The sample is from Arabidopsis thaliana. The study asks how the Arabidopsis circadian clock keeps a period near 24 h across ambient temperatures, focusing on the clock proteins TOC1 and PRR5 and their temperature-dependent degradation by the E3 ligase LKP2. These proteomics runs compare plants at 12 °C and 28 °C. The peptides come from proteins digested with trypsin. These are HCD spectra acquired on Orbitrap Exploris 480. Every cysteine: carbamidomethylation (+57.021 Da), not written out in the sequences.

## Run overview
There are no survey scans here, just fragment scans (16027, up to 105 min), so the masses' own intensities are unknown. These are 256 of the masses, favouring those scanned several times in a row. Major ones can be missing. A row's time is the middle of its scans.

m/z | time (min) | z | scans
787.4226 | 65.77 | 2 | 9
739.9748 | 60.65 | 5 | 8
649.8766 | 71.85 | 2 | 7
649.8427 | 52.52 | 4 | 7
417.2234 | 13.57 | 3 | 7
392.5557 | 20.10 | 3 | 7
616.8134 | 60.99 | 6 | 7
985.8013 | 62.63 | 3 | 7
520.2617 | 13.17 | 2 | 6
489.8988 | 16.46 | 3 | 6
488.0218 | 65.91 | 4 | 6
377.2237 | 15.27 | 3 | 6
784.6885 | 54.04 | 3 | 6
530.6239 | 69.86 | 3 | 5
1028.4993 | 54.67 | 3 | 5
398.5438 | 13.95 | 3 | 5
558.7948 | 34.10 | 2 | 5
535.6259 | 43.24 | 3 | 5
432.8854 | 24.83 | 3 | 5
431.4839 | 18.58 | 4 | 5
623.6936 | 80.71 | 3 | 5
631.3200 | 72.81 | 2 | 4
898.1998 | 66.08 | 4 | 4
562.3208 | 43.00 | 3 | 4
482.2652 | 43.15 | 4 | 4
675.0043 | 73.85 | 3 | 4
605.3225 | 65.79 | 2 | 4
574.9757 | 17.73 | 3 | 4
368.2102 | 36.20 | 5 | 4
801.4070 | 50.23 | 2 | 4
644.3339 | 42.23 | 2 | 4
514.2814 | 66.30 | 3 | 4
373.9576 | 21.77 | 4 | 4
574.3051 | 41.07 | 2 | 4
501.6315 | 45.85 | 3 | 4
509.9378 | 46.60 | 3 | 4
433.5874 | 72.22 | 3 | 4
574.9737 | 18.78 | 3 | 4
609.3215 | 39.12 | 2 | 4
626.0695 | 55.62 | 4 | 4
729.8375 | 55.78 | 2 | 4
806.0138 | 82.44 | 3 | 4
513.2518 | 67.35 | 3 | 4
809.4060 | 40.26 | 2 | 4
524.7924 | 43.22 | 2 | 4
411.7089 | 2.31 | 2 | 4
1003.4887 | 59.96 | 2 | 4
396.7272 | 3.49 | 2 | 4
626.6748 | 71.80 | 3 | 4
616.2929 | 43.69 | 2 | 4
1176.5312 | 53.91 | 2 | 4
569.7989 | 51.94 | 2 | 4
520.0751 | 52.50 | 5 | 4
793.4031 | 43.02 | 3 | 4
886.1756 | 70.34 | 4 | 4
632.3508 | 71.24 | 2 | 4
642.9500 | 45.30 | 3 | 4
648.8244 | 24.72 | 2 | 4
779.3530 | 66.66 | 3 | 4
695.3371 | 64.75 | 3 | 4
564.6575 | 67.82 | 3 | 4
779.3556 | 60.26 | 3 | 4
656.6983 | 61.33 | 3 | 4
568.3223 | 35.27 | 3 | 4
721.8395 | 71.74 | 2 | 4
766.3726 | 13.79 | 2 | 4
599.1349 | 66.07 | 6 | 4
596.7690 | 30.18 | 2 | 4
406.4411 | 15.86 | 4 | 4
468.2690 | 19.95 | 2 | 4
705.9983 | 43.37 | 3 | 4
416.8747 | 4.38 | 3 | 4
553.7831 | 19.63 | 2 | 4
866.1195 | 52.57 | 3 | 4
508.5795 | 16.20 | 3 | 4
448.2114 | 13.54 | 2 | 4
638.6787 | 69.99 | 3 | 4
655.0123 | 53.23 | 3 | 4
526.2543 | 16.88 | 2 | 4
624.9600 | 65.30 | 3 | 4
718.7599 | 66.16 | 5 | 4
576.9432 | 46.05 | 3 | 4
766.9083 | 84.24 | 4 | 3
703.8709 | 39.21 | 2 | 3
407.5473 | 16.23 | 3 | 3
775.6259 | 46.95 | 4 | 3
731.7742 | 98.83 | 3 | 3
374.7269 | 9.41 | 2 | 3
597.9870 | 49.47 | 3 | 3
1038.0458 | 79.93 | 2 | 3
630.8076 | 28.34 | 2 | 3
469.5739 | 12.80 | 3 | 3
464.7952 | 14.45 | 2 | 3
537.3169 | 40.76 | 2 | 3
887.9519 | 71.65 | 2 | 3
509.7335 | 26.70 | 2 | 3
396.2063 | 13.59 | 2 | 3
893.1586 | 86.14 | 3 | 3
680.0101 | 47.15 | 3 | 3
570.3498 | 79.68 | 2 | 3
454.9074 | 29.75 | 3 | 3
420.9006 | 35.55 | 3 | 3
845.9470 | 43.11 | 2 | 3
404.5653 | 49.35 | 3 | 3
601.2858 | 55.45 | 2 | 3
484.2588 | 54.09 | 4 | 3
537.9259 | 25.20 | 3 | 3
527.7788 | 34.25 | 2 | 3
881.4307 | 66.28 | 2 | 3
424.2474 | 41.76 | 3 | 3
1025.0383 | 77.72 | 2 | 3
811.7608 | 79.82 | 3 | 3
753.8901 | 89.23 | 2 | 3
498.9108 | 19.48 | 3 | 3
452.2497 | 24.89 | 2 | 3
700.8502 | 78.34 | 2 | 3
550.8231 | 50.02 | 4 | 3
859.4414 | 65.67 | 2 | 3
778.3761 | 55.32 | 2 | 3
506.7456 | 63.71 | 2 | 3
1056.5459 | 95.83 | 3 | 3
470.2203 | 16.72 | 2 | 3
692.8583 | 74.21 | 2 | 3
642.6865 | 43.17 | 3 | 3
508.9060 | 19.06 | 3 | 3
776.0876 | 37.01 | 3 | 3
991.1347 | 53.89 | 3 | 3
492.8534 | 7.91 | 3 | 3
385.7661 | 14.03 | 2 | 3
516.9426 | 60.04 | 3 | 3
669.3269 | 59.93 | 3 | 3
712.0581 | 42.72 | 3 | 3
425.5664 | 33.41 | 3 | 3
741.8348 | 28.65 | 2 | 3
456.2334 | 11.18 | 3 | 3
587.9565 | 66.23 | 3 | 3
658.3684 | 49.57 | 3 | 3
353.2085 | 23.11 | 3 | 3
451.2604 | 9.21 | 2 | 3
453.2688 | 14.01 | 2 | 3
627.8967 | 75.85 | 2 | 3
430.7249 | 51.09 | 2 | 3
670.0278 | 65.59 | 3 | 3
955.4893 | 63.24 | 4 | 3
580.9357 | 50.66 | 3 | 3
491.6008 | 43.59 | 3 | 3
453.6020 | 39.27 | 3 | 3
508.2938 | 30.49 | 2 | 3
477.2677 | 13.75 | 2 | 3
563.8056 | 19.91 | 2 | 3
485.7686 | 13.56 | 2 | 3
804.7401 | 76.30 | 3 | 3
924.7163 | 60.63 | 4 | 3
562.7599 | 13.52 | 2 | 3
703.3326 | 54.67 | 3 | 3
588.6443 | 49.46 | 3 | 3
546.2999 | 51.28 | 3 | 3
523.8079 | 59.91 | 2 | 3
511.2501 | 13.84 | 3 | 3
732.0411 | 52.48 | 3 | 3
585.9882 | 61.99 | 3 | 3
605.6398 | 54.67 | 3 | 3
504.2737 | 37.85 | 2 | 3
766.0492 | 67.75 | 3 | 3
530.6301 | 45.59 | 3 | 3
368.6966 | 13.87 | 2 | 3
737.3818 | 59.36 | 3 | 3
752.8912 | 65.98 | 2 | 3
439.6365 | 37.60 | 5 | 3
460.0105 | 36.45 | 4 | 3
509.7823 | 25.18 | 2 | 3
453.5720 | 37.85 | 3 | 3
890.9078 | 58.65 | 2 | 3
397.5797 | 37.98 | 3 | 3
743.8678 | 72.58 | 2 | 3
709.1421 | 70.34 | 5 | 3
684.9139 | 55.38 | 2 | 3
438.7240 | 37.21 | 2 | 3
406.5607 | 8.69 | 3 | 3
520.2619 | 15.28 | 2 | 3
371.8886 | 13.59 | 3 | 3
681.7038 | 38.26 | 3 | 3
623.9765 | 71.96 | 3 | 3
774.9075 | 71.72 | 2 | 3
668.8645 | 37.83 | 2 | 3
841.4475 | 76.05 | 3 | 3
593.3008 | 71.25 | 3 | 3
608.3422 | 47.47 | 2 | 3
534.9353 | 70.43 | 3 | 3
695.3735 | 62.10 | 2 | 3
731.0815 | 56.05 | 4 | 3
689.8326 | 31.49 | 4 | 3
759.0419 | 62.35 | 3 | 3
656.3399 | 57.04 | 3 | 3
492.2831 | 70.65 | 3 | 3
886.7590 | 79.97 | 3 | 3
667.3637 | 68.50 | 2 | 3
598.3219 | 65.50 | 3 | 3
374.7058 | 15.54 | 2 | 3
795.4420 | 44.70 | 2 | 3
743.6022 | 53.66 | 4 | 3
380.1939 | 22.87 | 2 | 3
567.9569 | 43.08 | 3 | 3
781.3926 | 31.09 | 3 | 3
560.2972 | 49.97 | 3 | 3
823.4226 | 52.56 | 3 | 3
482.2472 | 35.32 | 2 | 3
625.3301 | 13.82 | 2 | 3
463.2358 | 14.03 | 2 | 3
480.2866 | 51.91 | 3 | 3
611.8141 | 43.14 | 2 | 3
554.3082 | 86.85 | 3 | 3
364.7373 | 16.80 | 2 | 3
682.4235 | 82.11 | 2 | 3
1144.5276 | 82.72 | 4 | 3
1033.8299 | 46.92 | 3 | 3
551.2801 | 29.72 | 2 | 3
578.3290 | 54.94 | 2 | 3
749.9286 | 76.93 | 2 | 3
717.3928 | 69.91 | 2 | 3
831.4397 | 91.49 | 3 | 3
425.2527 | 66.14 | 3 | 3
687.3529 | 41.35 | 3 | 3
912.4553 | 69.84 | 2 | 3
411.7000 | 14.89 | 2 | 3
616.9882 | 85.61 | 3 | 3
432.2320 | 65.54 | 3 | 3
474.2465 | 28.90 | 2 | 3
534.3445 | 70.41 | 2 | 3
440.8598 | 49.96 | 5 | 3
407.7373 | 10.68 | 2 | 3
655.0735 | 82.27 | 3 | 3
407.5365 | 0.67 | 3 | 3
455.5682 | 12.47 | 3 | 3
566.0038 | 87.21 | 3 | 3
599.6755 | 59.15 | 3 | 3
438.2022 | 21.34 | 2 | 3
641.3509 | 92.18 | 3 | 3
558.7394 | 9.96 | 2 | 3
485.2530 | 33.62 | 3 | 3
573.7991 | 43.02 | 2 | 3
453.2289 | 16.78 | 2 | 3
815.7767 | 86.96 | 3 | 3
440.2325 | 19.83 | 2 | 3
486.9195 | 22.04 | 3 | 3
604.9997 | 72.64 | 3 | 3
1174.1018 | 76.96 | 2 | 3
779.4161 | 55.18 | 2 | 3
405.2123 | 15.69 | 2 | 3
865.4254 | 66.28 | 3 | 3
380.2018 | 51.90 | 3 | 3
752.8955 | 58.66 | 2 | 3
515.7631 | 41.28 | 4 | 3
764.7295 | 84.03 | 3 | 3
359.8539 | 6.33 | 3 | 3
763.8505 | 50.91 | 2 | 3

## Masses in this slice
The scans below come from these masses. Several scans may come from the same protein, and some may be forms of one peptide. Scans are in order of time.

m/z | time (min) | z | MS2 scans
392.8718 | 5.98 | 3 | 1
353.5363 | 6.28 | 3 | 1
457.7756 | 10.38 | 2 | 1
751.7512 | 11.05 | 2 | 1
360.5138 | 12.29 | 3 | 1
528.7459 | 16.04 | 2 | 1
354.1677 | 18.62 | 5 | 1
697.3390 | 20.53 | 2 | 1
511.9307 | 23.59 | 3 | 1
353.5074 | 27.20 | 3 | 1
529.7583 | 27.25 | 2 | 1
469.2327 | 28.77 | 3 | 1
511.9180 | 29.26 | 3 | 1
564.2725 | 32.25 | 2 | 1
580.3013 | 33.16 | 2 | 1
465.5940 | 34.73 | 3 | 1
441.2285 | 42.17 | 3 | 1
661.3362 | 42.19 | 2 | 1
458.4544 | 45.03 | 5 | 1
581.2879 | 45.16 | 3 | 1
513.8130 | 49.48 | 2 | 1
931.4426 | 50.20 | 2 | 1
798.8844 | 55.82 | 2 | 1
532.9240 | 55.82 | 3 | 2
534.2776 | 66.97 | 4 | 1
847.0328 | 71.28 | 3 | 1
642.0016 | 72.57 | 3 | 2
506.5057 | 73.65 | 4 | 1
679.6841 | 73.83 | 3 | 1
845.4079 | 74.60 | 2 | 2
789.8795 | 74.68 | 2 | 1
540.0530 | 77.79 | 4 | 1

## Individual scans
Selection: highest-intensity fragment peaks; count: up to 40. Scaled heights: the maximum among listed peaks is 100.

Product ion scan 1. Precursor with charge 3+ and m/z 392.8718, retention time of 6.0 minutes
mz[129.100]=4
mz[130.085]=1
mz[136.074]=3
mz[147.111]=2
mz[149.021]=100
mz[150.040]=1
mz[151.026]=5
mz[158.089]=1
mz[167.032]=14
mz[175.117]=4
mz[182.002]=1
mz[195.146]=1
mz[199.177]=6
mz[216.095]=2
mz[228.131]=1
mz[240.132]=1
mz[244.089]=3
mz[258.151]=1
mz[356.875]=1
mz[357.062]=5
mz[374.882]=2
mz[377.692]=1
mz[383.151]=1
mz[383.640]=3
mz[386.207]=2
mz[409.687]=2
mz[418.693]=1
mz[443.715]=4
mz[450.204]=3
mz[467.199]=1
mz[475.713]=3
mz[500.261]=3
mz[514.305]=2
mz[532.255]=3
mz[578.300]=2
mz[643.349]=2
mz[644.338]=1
Peptide candidates:
1) LLNEEKQM[+15.9949]R - fairly high
Protein: 26S proteasome non-ATPase regulatory subunit 12 homolog A (RPN5A, Q9FIB6) (or a close relative)
Interpreted peaks: 175.117 -> y1 | 450.204 -> y3 | 578.300 -> y4 | 418.693 -> y6^2 | 475.713 -> y7^2 | 532.255 -> y8^2 | 158.089 -> y1-17 | 258.151 -> y2-64 | 386.207 -> y3-64 | 409.687 -> y6-18^2 | 443.715 -> y7-64^2 | 467.199 -> y7-17^2 | 199.177 -> a2

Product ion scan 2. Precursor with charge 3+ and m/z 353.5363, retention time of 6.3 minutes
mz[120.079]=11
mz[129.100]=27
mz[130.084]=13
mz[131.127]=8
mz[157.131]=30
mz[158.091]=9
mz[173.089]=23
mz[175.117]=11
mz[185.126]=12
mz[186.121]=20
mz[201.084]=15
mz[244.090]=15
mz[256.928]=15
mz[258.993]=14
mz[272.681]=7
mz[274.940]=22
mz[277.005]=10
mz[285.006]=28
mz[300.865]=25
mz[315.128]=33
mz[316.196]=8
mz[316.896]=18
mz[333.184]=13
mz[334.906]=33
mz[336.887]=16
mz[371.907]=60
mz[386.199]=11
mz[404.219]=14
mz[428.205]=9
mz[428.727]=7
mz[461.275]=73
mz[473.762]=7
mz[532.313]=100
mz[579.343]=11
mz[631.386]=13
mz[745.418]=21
Peptide candidates:
1) LAENVAGTRK - high
Protein: 26S proteasome non-ATPase regulatory subunit 12 homolog A (RPN5A, Q9FIB6) (or a close relative)
Interpreted peaks: 461.275 -> y4 | 532.313 -> y5 | 631.386 -> y6 | 316.196 -> y6^2 | 745.418 -> y7 | 185.126 -> b2 | 428.205 -> b4 | 129.100 -> y1-18 | 130.084 -> y1-17 | 428.727 -> y8-18^2 | 157.131 -> a2 | 315.128 -> int AEN

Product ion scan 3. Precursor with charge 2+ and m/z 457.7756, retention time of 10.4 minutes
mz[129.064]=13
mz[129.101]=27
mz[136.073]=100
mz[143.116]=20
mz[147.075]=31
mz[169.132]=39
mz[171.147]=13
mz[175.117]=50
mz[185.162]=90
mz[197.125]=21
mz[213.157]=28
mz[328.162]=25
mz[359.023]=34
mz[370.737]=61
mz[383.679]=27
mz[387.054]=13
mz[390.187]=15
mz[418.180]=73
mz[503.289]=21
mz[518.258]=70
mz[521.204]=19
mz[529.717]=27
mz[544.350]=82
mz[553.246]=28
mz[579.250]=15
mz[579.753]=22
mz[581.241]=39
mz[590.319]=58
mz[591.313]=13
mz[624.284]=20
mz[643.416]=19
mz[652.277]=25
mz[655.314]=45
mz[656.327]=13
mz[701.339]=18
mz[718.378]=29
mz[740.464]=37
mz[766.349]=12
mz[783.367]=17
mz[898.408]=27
Peptide candidates:
1) SSPVGAIKR - high
Protein: GBF-interacting protein 1 N-terminal domain-containing protein (Q9LVK1)
Interpreted peaks: 175.117 -> y1 | 544.350 -> y5 | 643.416 -> y6 | 740.464 -> y7 | 370.737 -> y7^2 | 147.075 -> a2

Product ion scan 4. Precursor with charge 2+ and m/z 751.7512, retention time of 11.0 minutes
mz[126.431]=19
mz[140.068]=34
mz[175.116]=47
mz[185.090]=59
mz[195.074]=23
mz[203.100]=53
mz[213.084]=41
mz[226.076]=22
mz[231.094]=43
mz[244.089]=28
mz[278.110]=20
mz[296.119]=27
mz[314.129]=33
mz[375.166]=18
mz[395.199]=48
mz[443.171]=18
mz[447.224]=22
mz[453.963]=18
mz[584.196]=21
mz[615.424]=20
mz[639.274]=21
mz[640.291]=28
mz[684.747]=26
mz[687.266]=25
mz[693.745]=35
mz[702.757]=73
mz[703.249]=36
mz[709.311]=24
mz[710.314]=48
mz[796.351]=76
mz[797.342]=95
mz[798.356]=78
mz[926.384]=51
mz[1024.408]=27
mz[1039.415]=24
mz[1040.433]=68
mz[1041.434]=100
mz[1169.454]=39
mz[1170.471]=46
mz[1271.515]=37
Peptide candidates: unknown

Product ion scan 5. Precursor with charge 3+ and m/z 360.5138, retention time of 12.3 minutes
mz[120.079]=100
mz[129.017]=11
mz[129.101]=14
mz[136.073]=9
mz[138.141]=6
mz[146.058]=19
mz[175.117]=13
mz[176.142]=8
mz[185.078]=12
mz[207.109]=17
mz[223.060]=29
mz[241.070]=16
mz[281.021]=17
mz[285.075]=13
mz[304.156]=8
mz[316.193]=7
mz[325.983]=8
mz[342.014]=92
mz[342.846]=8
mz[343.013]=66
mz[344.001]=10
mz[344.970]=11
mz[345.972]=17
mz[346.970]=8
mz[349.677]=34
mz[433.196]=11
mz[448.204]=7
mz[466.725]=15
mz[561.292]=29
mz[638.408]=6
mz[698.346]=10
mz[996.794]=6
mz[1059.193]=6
Peptide candidates:
1) FSFHKEER - high
Protein: PHD finger protein ALFIN-LIKE 3 (AL3, Q9M2B4)
Interpreted peaks: 175.117 -> y1 | 304.156 -> y2 | 433.196 -> y3 | 561.292 -> y4 | 698.346 -> y5 | 349.677 -> y5^2 | 466.725 -> y7^2 | 207.109 -> a2 | 120.079 -> Imm-F

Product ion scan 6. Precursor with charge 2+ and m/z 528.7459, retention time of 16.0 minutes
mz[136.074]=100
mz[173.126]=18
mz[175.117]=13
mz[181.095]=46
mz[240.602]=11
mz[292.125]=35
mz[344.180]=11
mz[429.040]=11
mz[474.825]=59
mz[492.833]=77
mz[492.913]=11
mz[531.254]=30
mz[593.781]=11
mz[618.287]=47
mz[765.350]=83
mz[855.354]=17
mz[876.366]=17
Peptide candidates:
1) YQFSGGGGGAR - fairly high
Protein: Alcohol dehydrogenase transcription factor Myb/SANT-like family protein (At2g44730, O80512)
Interpreted peaks: 175.117 -> y1 | 531.254 -> y7 | 618.287 -> y8 | 765.350 -> y9 | 292.125 -> b2 | 136.074 -> Imm-Y

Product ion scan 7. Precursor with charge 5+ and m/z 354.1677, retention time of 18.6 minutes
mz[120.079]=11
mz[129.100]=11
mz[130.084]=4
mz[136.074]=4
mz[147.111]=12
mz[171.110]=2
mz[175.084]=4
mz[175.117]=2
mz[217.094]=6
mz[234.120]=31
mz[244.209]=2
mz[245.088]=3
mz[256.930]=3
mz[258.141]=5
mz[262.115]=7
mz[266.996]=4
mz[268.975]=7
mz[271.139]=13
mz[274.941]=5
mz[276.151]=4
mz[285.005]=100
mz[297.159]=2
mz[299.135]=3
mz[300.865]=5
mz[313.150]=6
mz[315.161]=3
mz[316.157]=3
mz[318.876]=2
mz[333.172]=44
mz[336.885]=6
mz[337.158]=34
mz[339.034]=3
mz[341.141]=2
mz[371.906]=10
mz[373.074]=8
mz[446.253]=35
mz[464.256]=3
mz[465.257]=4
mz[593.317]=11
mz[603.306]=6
Peptide candidates: unidentified

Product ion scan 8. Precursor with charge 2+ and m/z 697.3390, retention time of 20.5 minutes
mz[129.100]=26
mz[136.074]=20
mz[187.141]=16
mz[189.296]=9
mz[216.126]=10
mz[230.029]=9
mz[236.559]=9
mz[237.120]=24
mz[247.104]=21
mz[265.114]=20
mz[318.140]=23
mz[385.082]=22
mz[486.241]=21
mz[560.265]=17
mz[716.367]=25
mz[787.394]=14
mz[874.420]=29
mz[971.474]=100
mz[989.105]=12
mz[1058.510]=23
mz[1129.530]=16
Peptide candidates:
1) YTASPSAGVSSNPR - fairly high
Protein: Alcohol dehydrogenase transcription factor Myb/SANT-like family protein (At2g44730, O80512)
Interpreted peaks: 560.265 -> y5 | 716.367 -> y7 | 787.394 -> y8 | 874.420 -> y9 | 971.474 -> y10 | 486.241 -> y10^2 | 1058.510 -> y11 | 1129.530 -> y12 | 265.114 -> b2 | 247.104 -> b2-18 | 318.140 -> b3-18 | 237.120 -> a2 | 136.074 -> Imm-Y

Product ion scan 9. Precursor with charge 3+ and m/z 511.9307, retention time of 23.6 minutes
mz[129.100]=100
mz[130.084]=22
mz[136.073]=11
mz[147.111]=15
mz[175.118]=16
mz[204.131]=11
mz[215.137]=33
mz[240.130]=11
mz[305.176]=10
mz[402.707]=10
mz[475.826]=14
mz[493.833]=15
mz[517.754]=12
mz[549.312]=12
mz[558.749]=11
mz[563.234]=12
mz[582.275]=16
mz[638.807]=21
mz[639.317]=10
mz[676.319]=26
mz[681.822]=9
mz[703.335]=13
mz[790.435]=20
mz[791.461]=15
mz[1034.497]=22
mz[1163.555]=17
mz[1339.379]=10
Peptide candidates:
1) KEIEDETDRITGK - high
Protein: Phragmoplastin DRP1C (DRP1C, Q8LF21) (or a close relative)
Interpreted peaks: 147.111 -> y1 | 204.131 -> y2 | 305.176 -> y3 | 790.435 -> y7 | 1034.497 -> y9 | 517.754 -> y9^2 | 1163.555 -> y10 | 582.275 -> y10^2 | 638.807 -> y11^2 | 703.335 -> y12^2 | 558.749 -> b9^2 | 129.100 -> y1-18 | 130.084 -> y1-17 | 240.130 -> b2-18

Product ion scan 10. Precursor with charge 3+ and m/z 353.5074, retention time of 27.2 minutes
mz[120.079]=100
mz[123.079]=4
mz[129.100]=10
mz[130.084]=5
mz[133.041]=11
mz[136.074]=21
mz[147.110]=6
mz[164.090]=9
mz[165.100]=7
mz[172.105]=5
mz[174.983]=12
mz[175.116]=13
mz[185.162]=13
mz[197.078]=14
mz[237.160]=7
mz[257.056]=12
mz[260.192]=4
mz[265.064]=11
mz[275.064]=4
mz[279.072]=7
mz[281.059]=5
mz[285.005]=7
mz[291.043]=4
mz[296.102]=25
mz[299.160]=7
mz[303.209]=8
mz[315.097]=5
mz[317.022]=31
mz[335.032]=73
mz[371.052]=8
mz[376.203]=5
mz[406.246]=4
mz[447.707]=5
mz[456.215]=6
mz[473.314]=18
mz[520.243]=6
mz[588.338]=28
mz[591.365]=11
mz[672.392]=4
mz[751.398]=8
Peptide candidates:
1) FCYDGLKR - high
Protein: NADH dehydrogenase [ubiquinone] iron-sulfur protein 1, mitochondrial (EMB1467, Q9FGI6)
Interpreted peaks: 175.116 -> y1 | 303.209 -> y2 | 473.314 -> y4 | 237.160 -> y4^2 | 588.338 -> y5 | 751.398 -> y6 | 376.203 -> y6^2 | 456.215 -> y7^2 | 447.707 -> y7-17^2 | 120.079 -> Imm-F | 133.041 -> Imm-C(cam) | 136.074 -> Imm-Y

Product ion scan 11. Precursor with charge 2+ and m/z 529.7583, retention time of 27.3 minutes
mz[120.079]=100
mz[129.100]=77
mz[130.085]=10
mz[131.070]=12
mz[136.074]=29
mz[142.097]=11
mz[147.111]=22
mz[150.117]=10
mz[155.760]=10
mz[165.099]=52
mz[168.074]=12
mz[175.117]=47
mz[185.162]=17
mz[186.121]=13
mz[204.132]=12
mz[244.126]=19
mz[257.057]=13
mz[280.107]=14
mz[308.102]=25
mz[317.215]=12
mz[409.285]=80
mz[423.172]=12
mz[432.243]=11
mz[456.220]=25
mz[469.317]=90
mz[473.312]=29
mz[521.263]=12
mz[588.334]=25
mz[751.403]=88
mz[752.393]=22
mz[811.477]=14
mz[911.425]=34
Same neutral mass as scan 10, at another charge and at about the same time. Recurring here: scan 10's y1, y4, y5, y6 and y7^2.
Peptide candidates:
1) FCYDGLKR - high
Protein: NADH dehydrogenase [ubiquinone] iron-sulfur protein 1, mitochondrial (EMB1467, Q9FGI6)
Interpreted peaks: 175.117 -> y1 | 473.312 -> y4 | 588.334 -> y5 | 751.403 -> y6 | 911.425 -> y7 | 456.220 -> y7^2 | 308.102 -> b2 | 280.107 -> a2 | 120.079 -> Imm-F | 136.074 -> Imm-Y

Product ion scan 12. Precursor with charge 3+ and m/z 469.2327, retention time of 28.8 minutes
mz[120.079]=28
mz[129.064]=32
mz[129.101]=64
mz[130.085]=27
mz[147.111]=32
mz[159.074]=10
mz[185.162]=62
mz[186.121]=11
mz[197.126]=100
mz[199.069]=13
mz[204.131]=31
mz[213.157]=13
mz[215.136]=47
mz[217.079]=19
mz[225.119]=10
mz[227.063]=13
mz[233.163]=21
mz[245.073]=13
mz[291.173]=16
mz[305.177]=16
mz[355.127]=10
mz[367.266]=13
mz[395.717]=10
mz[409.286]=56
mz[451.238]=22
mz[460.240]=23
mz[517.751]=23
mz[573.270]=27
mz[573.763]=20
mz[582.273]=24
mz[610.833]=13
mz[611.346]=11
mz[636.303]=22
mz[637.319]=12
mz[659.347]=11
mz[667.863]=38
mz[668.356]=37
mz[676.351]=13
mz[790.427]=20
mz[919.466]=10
Against scan 9, the neutral mass is about 128.09 Da lighter. Shared peaks include scan 9's y1, y2, y3, y7, y9^2 and y10^2.
Peptide candidates:
1) EIEDETDRITGK - high
Protein: Phragmoplastin DRP1C (DRP1C, Q8LF21) (or a close relative)
Interpreted peaks: 147.111 -> y1 | 204.131 -> y2 | 305.177 -> y3 | 790.427 -> y7 | 395.717 -> y7^2 | 919.466 -> y8 | 460.240 -> y8^2 | 517.751 -> y9^2 | 582.273 -> y10^2 | 129.101 -> y1-18 | 130.085 -> y1-17 | 186.121 -> y2-18 | 451.238 -> y8-18^2 | 573.270 -> y10-18^2 | 573.763 -> y10-17^2 | 225.119 -> b2-18 | 215.136 -> a2

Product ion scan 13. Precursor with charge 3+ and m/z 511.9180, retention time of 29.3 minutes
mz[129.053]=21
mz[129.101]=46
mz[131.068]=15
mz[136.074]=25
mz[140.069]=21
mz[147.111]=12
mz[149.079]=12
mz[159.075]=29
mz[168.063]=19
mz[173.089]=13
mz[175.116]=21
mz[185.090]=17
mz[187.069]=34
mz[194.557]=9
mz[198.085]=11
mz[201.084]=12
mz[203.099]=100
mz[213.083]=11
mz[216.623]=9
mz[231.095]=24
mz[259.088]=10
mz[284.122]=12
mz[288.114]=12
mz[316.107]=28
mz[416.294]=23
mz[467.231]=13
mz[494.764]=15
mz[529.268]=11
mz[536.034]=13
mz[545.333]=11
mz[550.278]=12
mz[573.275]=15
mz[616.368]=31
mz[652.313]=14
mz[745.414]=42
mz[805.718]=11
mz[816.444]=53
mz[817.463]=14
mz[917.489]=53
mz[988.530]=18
Peptide candidates:
1) TEGEEATAEAEKLR - high
Protein: Peroxisomal and mitochondrial division factor 2 (PMD2, Q9SHJ6)
Interpreted peaks: 175.116 -> y1 | 416.294 -> y3 | 545.333 -> y4 | 616.368 -> y5 | 745.414 -> y6 | 816.444 -> y7 | 917.489 -> y8 | 988.530 -> y9 | 494.764 -> y9^2 | 652.313 -> y12^2 | 231.095 -> b2 | 288.114 -> b3 | 550.278 -> y10-18^2 | 213.083 -> b2-18 | 203.099 -> a2 | 159.075 -> int EG-28 | 173.089 -> int AT | 187.069 -> int EG | 201.084 -> int EA | 259.088 -> int EE | 316.107 -> int EGE

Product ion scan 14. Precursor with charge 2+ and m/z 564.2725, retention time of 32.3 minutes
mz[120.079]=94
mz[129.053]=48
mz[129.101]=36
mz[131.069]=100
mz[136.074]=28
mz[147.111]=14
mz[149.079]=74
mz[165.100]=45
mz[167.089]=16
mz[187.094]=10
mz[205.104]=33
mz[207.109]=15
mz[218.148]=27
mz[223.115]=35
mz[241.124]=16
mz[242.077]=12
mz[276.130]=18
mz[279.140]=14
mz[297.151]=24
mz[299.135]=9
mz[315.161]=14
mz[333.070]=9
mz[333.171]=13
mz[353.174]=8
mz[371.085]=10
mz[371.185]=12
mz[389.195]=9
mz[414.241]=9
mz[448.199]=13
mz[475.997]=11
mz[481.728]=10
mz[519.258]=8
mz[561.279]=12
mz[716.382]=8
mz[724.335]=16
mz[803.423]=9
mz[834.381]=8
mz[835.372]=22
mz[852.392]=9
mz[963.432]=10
Peptide candidates:
1) FQQYLDDAK - high
Protein: von Willebrand factor, type A (C24_LOCUS21976, A0A5S9Y4D8)
Interpreted peaks: 147.111 -> y1 | 218.148 -> y2 | 333.171 -> y3 | 448.199 -> y4 | 561.279 -> y5 | 724.335 -> y6 | 852.392 -> y7 | 276.130 -> b2 | 129.101 -> y1-18 | 315.161 -> y3-18 | 834.381 -> y7-18 | 835.372 -> y7-17 | 963.432 -> y8-17 | 481.728 -> y8-18^2 | 120.079 -> Imm-F | 136.074 -> Imm-Y

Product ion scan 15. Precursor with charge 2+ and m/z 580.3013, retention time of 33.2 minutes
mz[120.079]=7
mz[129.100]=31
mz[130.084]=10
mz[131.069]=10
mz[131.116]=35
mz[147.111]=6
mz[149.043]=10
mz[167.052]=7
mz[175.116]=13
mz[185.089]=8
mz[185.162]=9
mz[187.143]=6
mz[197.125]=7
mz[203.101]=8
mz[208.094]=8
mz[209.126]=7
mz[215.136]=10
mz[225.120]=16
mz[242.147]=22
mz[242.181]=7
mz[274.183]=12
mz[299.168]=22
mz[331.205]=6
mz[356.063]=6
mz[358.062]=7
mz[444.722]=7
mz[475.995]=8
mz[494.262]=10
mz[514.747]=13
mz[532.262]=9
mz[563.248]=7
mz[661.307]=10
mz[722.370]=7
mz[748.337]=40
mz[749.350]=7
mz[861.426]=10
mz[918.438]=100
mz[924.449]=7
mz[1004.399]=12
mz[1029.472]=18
Peptide candidates:
1) LQGLSEEEVR - high
Protein: ATP-dependent helicase BRM (BRM, Q6EVK6)
Interpreted peaks: 175.116 -> y1 | 274.183 -> y2 | 532.262 -> y4 | 661.307 -> y5 | 748.337 -> y6 | 861.426 -> y7 | 918.438 -> y8 | 242.147 -> b2 | 299.168 -> b3 | 1029.472 -> y9-17 | 514.747 -> y9-18^2 | 225.120 -> b2-17

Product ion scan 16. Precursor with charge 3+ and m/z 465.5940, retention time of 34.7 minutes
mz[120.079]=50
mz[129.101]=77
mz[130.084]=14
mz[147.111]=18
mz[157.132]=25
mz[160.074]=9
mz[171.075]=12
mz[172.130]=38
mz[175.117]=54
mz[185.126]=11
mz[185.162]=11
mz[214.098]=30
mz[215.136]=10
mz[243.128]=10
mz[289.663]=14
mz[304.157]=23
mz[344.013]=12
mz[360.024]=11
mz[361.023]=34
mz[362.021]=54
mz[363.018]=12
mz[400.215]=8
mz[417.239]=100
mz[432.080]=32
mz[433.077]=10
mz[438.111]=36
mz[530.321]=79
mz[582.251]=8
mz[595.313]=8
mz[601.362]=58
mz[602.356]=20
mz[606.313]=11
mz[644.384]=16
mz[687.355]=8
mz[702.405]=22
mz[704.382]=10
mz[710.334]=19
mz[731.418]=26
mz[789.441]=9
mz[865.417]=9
Peptide candidates:
1) SKKDFSTAILER - high
Protein: Cell division control protein 48 homolog A (CDC48A, P54609)
Interpreted peaks: 175.117 -> y1 | 304.157 -> y2 | 417.239 -> y3 | 530.321 -> y4 | 601.362 -> y5 | 702.405 -> y6 | 789.441 -> y7 | 606.313 -> b5 | 400.215 -> y3-17 | 157.132 -> int AI-28 | 185.126 -> int AI | 215.136 -> int LE-28 | 243.128 -> int LE | 120.079 -> Imm-F

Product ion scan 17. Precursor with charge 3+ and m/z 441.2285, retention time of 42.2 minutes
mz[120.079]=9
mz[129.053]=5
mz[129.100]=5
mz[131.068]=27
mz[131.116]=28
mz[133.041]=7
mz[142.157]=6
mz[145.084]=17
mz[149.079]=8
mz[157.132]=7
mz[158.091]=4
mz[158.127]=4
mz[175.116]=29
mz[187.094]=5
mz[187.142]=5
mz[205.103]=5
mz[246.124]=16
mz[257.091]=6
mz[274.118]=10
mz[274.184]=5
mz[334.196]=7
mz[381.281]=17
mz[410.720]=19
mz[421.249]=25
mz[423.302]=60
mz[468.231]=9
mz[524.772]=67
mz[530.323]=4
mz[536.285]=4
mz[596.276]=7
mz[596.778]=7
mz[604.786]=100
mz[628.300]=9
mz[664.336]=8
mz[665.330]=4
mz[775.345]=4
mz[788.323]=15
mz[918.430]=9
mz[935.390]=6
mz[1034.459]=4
Peptide candidates:
1) LCLDRQDFVR - high
Protein: 26S proteasome non-ATPase regulatory subunit 12 homolog A (RPN5A, Q9FIB6)
Interpreted peaks: 175.116 -> y1 | 274.184 -> y2 | 421.249 -> y3 | 664.336 -> y5 | 410.720 -> y6^2 | 468.231 -> y7^2 | 524.772 -> y8^2 | 604.786 -> y9^2 | 274.118 -> b2 | 158.091 -> y1-17 | 918.430 -> y7-17 | 596.276 -> y9-17^2 | 246.124 -> a2 | 120.079 -> Imm-F | 133.041 -> Imm-C(cam) | 596.778 -> y9-17^2 13C

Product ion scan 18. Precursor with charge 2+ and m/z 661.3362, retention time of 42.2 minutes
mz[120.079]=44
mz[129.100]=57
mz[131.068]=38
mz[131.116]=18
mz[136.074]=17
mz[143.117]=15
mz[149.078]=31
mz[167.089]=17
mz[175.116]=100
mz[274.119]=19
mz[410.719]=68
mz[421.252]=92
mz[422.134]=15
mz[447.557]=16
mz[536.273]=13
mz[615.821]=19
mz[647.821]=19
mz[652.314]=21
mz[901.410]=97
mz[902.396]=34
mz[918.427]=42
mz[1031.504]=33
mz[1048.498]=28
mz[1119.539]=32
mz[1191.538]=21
The same neutral mass as scan 17, in a different charge state and at about the same time. The peaks in common include that scan's b2, y1, y3 and y6^2.
Peptide candidates:
1) LCLDRQDFVR - high
Protein: 26S proteasome non-ATPase regulatory subunit 12 homolog A (RPN5A, Q9FIB6)
Interpreted peaks: 175.116 -> y1 | 421.252 -> y3 | 536.273 -> y4 | 410.719 -> y6^2 | 274.119 -> b2 | 901.410 -> b7 | 918.427 -> y7-17 | 1031.504 -> y8-17 | 1191.538 -> y9-17 | 652.314 -> precursor-18^2 | 120.079 -> Imm-F

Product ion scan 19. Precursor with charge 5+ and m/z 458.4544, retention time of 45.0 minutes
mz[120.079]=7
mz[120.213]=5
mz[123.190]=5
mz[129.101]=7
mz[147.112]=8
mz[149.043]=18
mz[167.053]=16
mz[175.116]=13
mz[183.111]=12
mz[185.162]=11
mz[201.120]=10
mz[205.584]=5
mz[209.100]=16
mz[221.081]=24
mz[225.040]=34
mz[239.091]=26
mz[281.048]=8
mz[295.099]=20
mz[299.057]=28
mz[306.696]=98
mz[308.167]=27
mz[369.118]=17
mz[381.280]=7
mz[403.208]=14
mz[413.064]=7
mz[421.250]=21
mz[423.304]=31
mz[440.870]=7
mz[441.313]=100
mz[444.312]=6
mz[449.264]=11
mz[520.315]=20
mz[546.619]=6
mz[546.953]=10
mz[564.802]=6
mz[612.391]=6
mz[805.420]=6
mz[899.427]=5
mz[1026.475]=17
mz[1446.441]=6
Peptide candidates:
1) AHVIVMGATNRPNSIDPALRR - fairly high
Protein: Cell division control protein 48 homolog A (CDC48A, P54609) (or a close relative)
Interpreted peaks: 175.116 -> y1 | 612.391 -> y5 | 306.696 -> y5^2 | 546.619 -> y15^3 | 209.100 -> b2 | 308.167 -> b3 | 421.250 -> b4 | 520.315 -> b5 | 546.953 -> y15^3 13C

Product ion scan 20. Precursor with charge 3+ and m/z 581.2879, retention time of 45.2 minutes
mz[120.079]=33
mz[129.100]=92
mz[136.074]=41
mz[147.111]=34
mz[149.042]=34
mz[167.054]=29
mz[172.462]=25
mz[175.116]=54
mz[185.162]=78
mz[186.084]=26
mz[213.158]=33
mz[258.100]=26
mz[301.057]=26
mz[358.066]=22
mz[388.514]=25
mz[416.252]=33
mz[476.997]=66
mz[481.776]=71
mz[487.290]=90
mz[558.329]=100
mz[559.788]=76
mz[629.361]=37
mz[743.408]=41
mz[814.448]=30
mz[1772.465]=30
Peptide candidates:
1) NQQEVEEAANAAAVAAR - fairly high
Protein: ATP-dependent helicase BRM (BRM, Q6EVK6)
Interpreted peaks: 175.116 -> y1 | 416.252 -> y4 | 487.290 -> y5 | 558.329 -> y6 | 629.361 -> y7 | 743.408 -> y8 | 814.448 -> y9

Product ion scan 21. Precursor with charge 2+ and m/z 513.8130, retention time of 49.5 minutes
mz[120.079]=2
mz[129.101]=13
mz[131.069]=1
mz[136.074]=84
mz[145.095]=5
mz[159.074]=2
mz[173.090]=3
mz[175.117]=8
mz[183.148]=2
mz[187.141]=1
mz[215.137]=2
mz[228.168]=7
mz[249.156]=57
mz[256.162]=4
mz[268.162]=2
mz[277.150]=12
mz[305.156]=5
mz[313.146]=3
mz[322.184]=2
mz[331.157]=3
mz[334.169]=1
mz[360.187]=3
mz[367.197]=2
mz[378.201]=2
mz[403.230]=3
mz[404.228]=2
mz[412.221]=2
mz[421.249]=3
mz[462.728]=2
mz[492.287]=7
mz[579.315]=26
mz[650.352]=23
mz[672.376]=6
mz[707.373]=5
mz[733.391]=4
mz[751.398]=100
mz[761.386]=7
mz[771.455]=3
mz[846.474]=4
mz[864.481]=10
Peptide candidates: no peptide assigned

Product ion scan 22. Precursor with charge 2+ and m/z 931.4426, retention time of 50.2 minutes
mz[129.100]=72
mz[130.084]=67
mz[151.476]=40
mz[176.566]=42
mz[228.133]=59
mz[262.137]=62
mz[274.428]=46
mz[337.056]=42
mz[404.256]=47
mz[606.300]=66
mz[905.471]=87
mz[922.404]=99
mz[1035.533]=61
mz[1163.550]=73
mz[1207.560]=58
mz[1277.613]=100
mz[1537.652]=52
Peptide candidates:
1) LNEDINEEWISDKTR - fairly high
Protein: NADH dehydrogenase [ubiquinone] iron-sulfur protein 1, mitochondrial (EMB1467, Q9FGI6)
Interpreted peaks: 404.256 -> y3 | 905.471 -> y7 | 1163.550 -> y9 | 228.133 -> b2

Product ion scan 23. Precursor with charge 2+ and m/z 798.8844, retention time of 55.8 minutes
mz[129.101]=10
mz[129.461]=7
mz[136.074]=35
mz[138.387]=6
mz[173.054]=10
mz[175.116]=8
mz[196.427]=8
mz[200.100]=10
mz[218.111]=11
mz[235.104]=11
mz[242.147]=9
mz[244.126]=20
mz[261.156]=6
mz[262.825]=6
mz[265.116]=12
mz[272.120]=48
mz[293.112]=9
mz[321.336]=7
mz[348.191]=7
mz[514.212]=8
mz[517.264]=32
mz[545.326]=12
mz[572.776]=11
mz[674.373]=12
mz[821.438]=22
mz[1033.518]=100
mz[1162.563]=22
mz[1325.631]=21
Peptide candidates:
1) DGVYEPDFEKLER - high
Protein: Chlorophyll a-b binding protein, chloroplastic (AN1_LOCUS1714, A0A654EA44)
Interpreted peaks: 175.116 -> y1 | 545.326 -> y4 | 674.373 -> y5 | 821.438 -> y6 | 1033.518 -> y8 | 517.264 -> y8^2 | 1162.563 -> y9 | 1325.631 -> y10 | 173.054 -> b2 | 272.120 -> b3 | 572.776 -> y9-18^2 | 244.126 -> a3 | 265.116 -> int YE-28 | 293.112 -> int YE | 136.074 -> Imm-Y

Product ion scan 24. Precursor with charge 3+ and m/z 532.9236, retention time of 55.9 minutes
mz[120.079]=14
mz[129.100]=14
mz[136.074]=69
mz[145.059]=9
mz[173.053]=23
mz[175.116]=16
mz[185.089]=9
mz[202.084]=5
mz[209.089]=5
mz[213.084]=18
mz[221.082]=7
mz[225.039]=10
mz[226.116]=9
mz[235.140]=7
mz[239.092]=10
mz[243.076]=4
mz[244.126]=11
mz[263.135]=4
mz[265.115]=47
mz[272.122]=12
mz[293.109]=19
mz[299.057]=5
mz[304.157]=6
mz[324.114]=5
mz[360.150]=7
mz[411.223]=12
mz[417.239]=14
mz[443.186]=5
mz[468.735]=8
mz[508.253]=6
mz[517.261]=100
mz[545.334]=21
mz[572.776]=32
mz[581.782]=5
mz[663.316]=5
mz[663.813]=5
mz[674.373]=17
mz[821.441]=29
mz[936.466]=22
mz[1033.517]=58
The same neutral mass as scan 23, at another charge and at about the same time. Recurring here: that scan's b2, b3, y1, y4, y5, y6, y8 and y8^2.
Peptide candidates:
1) DGVYEPDFEKLER - high
Protein: Chlorophyll a-b binding protein, chloroplastic (AN1_LOCUS1714, A0A654EA44)
Interpreted peaks: 175.116 -> y1 | 304.157 -> y2 | 417.239 -> y3 | 545.334 -> y4 | 674.373 -> y5 | 821.441 -> y6 | 411.223 -> y6^2 | 936.466 -> y7 | 468.735 -> y7^2 | 1033.517 -> y8 | 517.261 -> y8^2 | 581.782 -> y9^2 | 663.316 -> y10^2 | 173.053 -> b2 | 272.122 -> b3 | 508.253 -> y8-18^2 | 572.776 -> y9-18^2 | 145.059 -> a2 | 244.126 -> a3 | 185.089 -> int PD-28 | 213.084 -> int PD | 235.140 -> int VY-28 | 263.135 -> int VY | 265.115 -> int YE-28 | 293.109 -> int YE | 360.150 -> int PDF | 120.079 -> Imm-F | 136.074 -> Imm-Y | 663.813 -> y10^2 13C

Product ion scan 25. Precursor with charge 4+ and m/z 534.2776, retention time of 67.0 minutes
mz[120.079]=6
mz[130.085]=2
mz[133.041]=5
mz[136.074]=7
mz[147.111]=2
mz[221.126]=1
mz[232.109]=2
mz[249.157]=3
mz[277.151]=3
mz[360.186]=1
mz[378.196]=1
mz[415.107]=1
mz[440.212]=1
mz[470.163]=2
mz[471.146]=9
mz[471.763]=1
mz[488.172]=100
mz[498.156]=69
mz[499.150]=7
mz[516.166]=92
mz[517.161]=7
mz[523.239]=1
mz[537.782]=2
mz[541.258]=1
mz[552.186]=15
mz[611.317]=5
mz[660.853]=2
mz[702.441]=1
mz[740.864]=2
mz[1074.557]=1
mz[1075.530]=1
Peptide candidates:
1) YLYTLCVFDQEKADKLK - fairly high
Protein: Large ribosomal subunit protein eL38z/eL38y (RPL38A, O22860)
Interpreted peaks: 147.111 -> y1 | 702.441 -> y6 | 1074.557 -> y9 | 537.782 -> y9^2 | 611.317 -> y10^2 | 660.853 -> y11^2 | 740.864 -> y12^2 | 277.151 -> b2 | 440.212 -> b3 | 541.258 -> b4 | 130.085 -> y1-17 | 471.763 -> y8-17^2 | 249.157 -> a2 | 120.079 -> Imm-F | 133.041 -> Imm-C(cam) | 136.074 -> Imm-Y

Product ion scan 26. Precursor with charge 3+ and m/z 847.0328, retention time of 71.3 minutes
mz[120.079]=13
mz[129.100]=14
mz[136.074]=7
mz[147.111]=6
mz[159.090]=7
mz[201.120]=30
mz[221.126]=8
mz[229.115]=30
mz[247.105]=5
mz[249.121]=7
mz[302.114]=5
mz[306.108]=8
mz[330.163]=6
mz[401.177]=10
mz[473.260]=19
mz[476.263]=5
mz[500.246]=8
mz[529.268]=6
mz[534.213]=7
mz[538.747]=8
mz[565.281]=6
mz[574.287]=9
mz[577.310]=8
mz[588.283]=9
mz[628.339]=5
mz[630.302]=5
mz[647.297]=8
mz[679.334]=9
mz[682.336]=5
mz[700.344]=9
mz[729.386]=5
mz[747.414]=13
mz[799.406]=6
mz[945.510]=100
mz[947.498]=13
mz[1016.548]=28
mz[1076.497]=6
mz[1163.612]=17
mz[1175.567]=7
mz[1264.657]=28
Peptide candidates: no confident match

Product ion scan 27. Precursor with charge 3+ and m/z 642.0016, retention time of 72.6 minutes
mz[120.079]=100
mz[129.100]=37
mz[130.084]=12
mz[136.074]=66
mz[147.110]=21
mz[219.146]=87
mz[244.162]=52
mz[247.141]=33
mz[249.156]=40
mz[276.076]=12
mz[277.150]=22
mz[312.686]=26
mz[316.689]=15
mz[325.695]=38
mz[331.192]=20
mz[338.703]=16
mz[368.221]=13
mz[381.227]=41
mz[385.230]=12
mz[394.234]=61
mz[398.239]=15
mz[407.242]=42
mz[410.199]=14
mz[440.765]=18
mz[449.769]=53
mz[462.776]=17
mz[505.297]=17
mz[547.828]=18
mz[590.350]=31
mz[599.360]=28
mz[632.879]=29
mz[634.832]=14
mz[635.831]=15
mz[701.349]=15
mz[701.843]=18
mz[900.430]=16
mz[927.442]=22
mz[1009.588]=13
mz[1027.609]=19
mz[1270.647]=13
Peptide candidates:
1) FVYLMGADDVNVDKIPK - fairly high
Protein: NADH dehydrogenase [ubiquinone] iron-sulfur protein 1, mitochondrial (EMB1467, Q9FGI6)
Interpreted peaks: 147.110 -> y1 | 244.162 -> y2 | 407.242 -> y7^2 | 1270.647 -> y12 | 635.831 -> y12^2 | 701.349 -> y13^2 | 247.141 -> b2 | 410.199 -> b3 | 129.100 -> y1-18 | 130.084 -> y1-17 | 398.239 -> y7-18^2 | 219.146 -> a2 | 249.156 -> int YL-28 | 277.150 -> int YL | 120.079 -> Imm-F | 136.074 -> Imm-Y

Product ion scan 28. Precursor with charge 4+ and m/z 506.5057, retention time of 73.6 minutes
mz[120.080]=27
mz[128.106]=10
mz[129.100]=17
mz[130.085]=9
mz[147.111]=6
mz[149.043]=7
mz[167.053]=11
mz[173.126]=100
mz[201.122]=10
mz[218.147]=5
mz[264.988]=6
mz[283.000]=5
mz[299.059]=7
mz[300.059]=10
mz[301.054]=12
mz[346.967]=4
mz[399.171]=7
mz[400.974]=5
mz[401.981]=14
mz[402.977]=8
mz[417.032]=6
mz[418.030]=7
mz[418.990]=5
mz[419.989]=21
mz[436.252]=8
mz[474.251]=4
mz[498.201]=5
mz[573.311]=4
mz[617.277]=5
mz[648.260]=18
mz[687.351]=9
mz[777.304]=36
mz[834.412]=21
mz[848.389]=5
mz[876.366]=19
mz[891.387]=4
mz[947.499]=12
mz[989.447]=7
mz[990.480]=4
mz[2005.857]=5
Peptide candidates:
1) SLGGRDFDEVLFNHFAAK - high
Protein: Heat shock 70 kDa protein 14 (HSP70-14, Q9S7C0) (or a close relative)
Interpreted peaks: 147.111 -> y1 | 218.147 -> y2 | 436.252 -> y4 | 573.311 -> y5 | 687.351 -> y6 | 834.412 -> y7 | 947.499 -> y8 | 474.251 -> y8^2 | 201.122 -> b2 | 848.389 -> b8 | 129.100 -> y1-18 | 130.085 -> y1-17 | 173.126 -> a2 | 399.171 -> int FNH | 120.080 -> Imm-F

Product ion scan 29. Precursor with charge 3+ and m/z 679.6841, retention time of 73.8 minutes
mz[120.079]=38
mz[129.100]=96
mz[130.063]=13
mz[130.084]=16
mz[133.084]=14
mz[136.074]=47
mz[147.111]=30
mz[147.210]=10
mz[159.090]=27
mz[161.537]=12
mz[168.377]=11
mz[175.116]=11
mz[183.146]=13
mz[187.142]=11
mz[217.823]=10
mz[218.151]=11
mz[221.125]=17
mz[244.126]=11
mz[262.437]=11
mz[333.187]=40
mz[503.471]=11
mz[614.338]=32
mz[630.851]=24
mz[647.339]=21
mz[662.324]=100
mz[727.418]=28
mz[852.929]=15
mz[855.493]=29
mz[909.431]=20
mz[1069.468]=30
Peptide candidates:
1) KAATEILQLCFDAKDWK - fairly high
Protein: 26S proteasome non-ATPase regulatory subunit 12 homolog A (RPN5A, Q9FIB6)
Interpreted peaks: 147.111 -> y1 | 333.187 -> y2 | 647.339 -> y5 | 909.431 -> y7 | 1069.468 -> y8 | 614.338 -> b6 | 727.418 -> b7 | 855.493 -> b8 | 852.929 -> b15^2 | 129.100 -> y1-18 | 130.084 -> y1-17 | 244.126 -> int AAT | 120.079 -> Imm-F | 159.090 -> Imm-W

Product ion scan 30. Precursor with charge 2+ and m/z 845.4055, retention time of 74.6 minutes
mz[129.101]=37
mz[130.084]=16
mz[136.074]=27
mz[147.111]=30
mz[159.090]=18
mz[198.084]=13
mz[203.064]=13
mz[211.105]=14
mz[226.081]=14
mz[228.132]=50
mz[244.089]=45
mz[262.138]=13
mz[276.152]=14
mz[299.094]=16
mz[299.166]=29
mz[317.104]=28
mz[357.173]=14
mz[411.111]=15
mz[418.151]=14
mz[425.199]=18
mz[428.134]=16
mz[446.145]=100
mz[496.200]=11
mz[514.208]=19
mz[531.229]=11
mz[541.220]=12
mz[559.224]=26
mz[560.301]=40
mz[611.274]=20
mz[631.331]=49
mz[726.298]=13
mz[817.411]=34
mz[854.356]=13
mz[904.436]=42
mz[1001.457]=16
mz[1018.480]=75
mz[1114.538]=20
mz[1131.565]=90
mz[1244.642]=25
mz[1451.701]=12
Peptide candidates:
1) DSNEILNSWAGNLEK - high
Protein: 26S proteasome non-ATPase regulatory subunit 12 homolog A (RPN5A, Q9FIB6)
Interpreted peaks: 147.111 -> y1 | 276.152 -> y2 | 560.301 -> y5 | 631.331 -> y6 | 817.411 -> y7 | 904.436 -> y8 | 1018.480 -> y9 | 1131.565 -> y10 | 1244.642 -> y11 | 203.064 -> b2 | 317.104 -> b3 | 446.145 -> b4 | 559.224 -> b5 | 129.101 -> y1-18 | 130.084 -> y1-17 | 1001.457 -> y9-17 | 1114.538 -> y10-17 | 299.094 -> b3-18 | 428.134 -> b4-18 | 541.220 -> b5-18 | 418.151 -> a4 | 226.081 -> int NE-18 | 228.132 -> int LN | 244.089 -> int NE | 357.173 -> int NEI | 159.090 -> Imm-W

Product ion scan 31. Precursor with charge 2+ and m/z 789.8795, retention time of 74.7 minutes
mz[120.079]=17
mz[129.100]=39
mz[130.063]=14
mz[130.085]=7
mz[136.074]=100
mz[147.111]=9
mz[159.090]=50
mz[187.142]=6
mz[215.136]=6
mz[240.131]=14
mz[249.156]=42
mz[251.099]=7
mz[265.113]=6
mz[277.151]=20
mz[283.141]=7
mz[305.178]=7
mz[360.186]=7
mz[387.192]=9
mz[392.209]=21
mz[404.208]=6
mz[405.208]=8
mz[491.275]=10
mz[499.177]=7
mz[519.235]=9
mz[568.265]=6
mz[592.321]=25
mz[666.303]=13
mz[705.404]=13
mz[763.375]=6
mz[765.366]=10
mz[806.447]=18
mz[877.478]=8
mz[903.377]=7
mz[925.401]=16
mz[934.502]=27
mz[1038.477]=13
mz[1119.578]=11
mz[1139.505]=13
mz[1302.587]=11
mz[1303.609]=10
Peptide candidates:
1) YLYTLCVFDQEK - high
Protein: Large ribosomal subunit protein eL38z/eL38y (RPL38A, O22860)
Interpreted peaks: 147.111 -> y1 | 404.208 -> y3 | 519.235 -> y4 | 666.303 -> y5 | 765.366 -> y6 | 925.401 -> y7 | 1038.477 -> y8 | 1302.587 -> y10 | 277.151 -> b2 | 129.100 -> y1-18 | 130.085 -> y1-17 | 249.156 -> a2 | 187.142 -> int TL-28 | 215.136 -> int TL | 265.113 -> int YT | 120.079 -> Imm-F | 136.074 -> Imm-Y

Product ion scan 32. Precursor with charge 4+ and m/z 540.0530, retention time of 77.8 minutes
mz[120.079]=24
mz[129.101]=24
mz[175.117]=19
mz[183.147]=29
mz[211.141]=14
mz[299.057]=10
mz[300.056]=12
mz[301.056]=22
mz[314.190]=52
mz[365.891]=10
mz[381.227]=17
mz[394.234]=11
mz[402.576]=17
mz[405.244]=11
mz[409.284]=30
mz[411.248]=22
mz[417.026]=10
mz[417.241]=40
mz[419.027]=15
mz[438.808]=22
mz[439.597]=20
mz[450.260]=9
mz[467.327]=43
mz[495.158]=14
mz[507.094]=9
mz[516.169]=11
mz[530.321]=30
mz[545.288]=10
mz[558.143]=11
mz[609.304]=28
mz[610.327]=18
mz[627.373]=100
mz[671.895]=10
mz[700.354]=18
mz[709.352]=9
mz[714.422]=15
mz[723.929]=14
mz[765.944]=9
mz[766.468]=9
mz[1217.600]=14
Peptide candidates:
1) GVIKREEFEEISIPILER - fairly high
Protein: Heat shock 70 kDa protein 14 (HSP70-14, Q9S7C0) (or a close relative)
Interpreted peaks: 175.117 -> y1 | 417.241 -> y3 | 530.321 -> y4 | 627.373 -> y5 | 314.190 -> y5^2 | 1217.600 -> b10 | 609.304 -> b10^2 | 405.244 -> y7-18^2 | 700.354 -> b12-18^2 | 129.101 -> a2 | 183.147 -> int IP-28 | 211.141 -> int IP | 120.079 -> Imm-F

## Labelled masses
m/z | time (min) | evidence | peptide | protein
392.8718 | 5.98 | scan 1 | LLNEEKQM[+15.9949]R | RPN5A (or a close relative)
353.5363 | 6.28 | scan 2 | LAENVAGTRK | RPN5A (or a close relative)
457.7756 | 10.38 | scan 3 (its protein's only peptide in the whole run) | SSPVGAIKR | GBF-interacting protein 1 N-terminal domain-containing protein (Q9LVK1) (rests on one peptide)
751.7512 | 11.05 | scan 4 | unknown | -
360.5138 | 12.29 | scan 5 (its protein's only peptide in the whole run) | FSFHKEER | AL3 (rests on one peptide)
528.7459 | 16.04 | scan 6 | YQFSGGGGGAR | Alcohol dehydrogenase transcription factor Myb/SANT-like family protein (O80512)
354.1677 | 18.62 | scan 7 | unknown | -
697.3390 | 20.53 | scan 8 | YTASPSAGVSSNPR | Alcohol dehydrogenase transcription factor Myb/SANT-like family protein (O80512)
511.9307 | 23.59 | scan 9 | KEIEDETDRITGK | DRP1C (or a close relative)
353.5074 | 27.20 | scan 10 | FCYDGLKR | EMB1467
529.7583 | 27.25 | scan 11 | FCYDGLKR | EMB1467
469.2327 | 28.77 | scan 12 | EIEDETDRITGK | DRP1C (or a close relative)
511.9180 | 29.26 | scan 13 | TEGEEATAEAEKLR | PMD2
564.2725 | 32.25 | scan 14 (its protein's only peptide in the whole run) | FQQYLDDAK | von Willebrand factor, type A (A0A5S9Y4D8) (rests on one peptide)
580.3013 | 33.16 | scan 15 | LQGLSEEEVR | BRM
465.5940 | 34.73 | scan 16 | SKKDFSTAILER | CDC48A
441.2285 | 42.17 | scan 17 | LCLDRQDFVR | RPN5A
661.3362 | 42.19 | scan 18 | LCLDRQDFVR | RPN5A
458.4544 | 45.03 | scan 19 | AHVIVMGATNRPNSIDPALRR | CDC48A (or a close relative)
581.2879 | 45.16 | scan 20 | NQQEVEEAANAAAVAAR | BRM
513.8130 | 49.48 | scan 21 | unknown | -
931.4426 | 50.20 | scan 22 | LNEDINEEWISDKTR | EMB1467
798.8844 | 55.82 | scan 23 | DGVYEPDFEKLER | Chlorophyll a-b binding protein, chloroplastic (A0A654EA44)
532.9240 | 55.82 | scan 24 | DGVYEPDFEKLER | Chlorophyll a-b binding protein, chloroplastic (A0A654EA44)
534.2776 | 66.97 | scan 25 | YLYTLCVFDQEKADKLK | RPL38A
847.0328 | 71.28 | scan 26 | unknown | -
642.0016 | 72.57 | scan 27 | FVYLMGADDVNVDKIPK | EMB1467
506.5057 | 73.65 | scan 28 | SLGGRDFDEVLFNHFAAK | HSP70-14 (or a close relative)
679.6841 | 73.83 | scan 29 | KAATEILQLCFDAKDWK | RPN5A
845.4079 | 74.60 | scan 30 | DSNEILNSWAGNLEK | RPN5A
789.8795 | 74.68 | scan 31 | YLYTLCVFDQEK | RPL38A
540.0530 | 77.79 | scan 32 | GVIKREEFEEISIPILER | HSP70-14 (or a close relative)

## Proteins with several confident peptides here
- Scans 1, 2, 17, 18, 29 and 30: 5 peptides of 26S proteasome non-ATPase regulatory subunit 12 homolog A (RPN5A, Q9FIB6). These scans cover residues 14-48, 159-168 and 403-417 of its 442 residues. 2 of the peptides could also come from a close relative.
- Scans 6 and 8: 2 peptides of Alcohol dehydrogenase transcription factor Myb/SANT-like family protein (At2g44730, O80512). These scans cover residues 182-192 and 243-256 of its 372 residues.
- Scans 9 and 12: 2 peptides of Phragmoplastin DRP1C (DRP1C, Q8LF21). These scans cover residues 106-118 of its 614 residues. Each could also come from a close relative.
- Scans 10, 11, 22 and 27: 3 peptides of NADH dehydrogenase [ubiquinone] iron-sulfur protein 1, mitochondrial (EMB1467, Q9FGI6). These scans cover residues 319-341 and 580-596 of its 748 residues.
- Scans 15 and 20: 2 peptides of ATP-dependent helicase BRM (BRM, Q6EVK6). These scans cover residues 901-927 of its 2193 residues.
- Scans 16 and 19: 2 peptides of Cell division control protein 48 homolog A (CDC48A, P54609). These scans cover residues 12-23 and 342-362 of its 809 residues. 1 of the peptides could also come from a close relative.
- Scans 25 and 31: 2 peptides of Large ribosomal subunit protein eL38z/eL38y (RPL38A, O22860). These scans cover residues 41-57 of its 69 residues.
- Scans 28 and 32: 2 peptides of Heat shock 70 kDa protein 14 (HSP70-14, Q9S7C0). These scans cover residues 228-245 and 296-313 of its 831 residues. Each could also come from a close relative.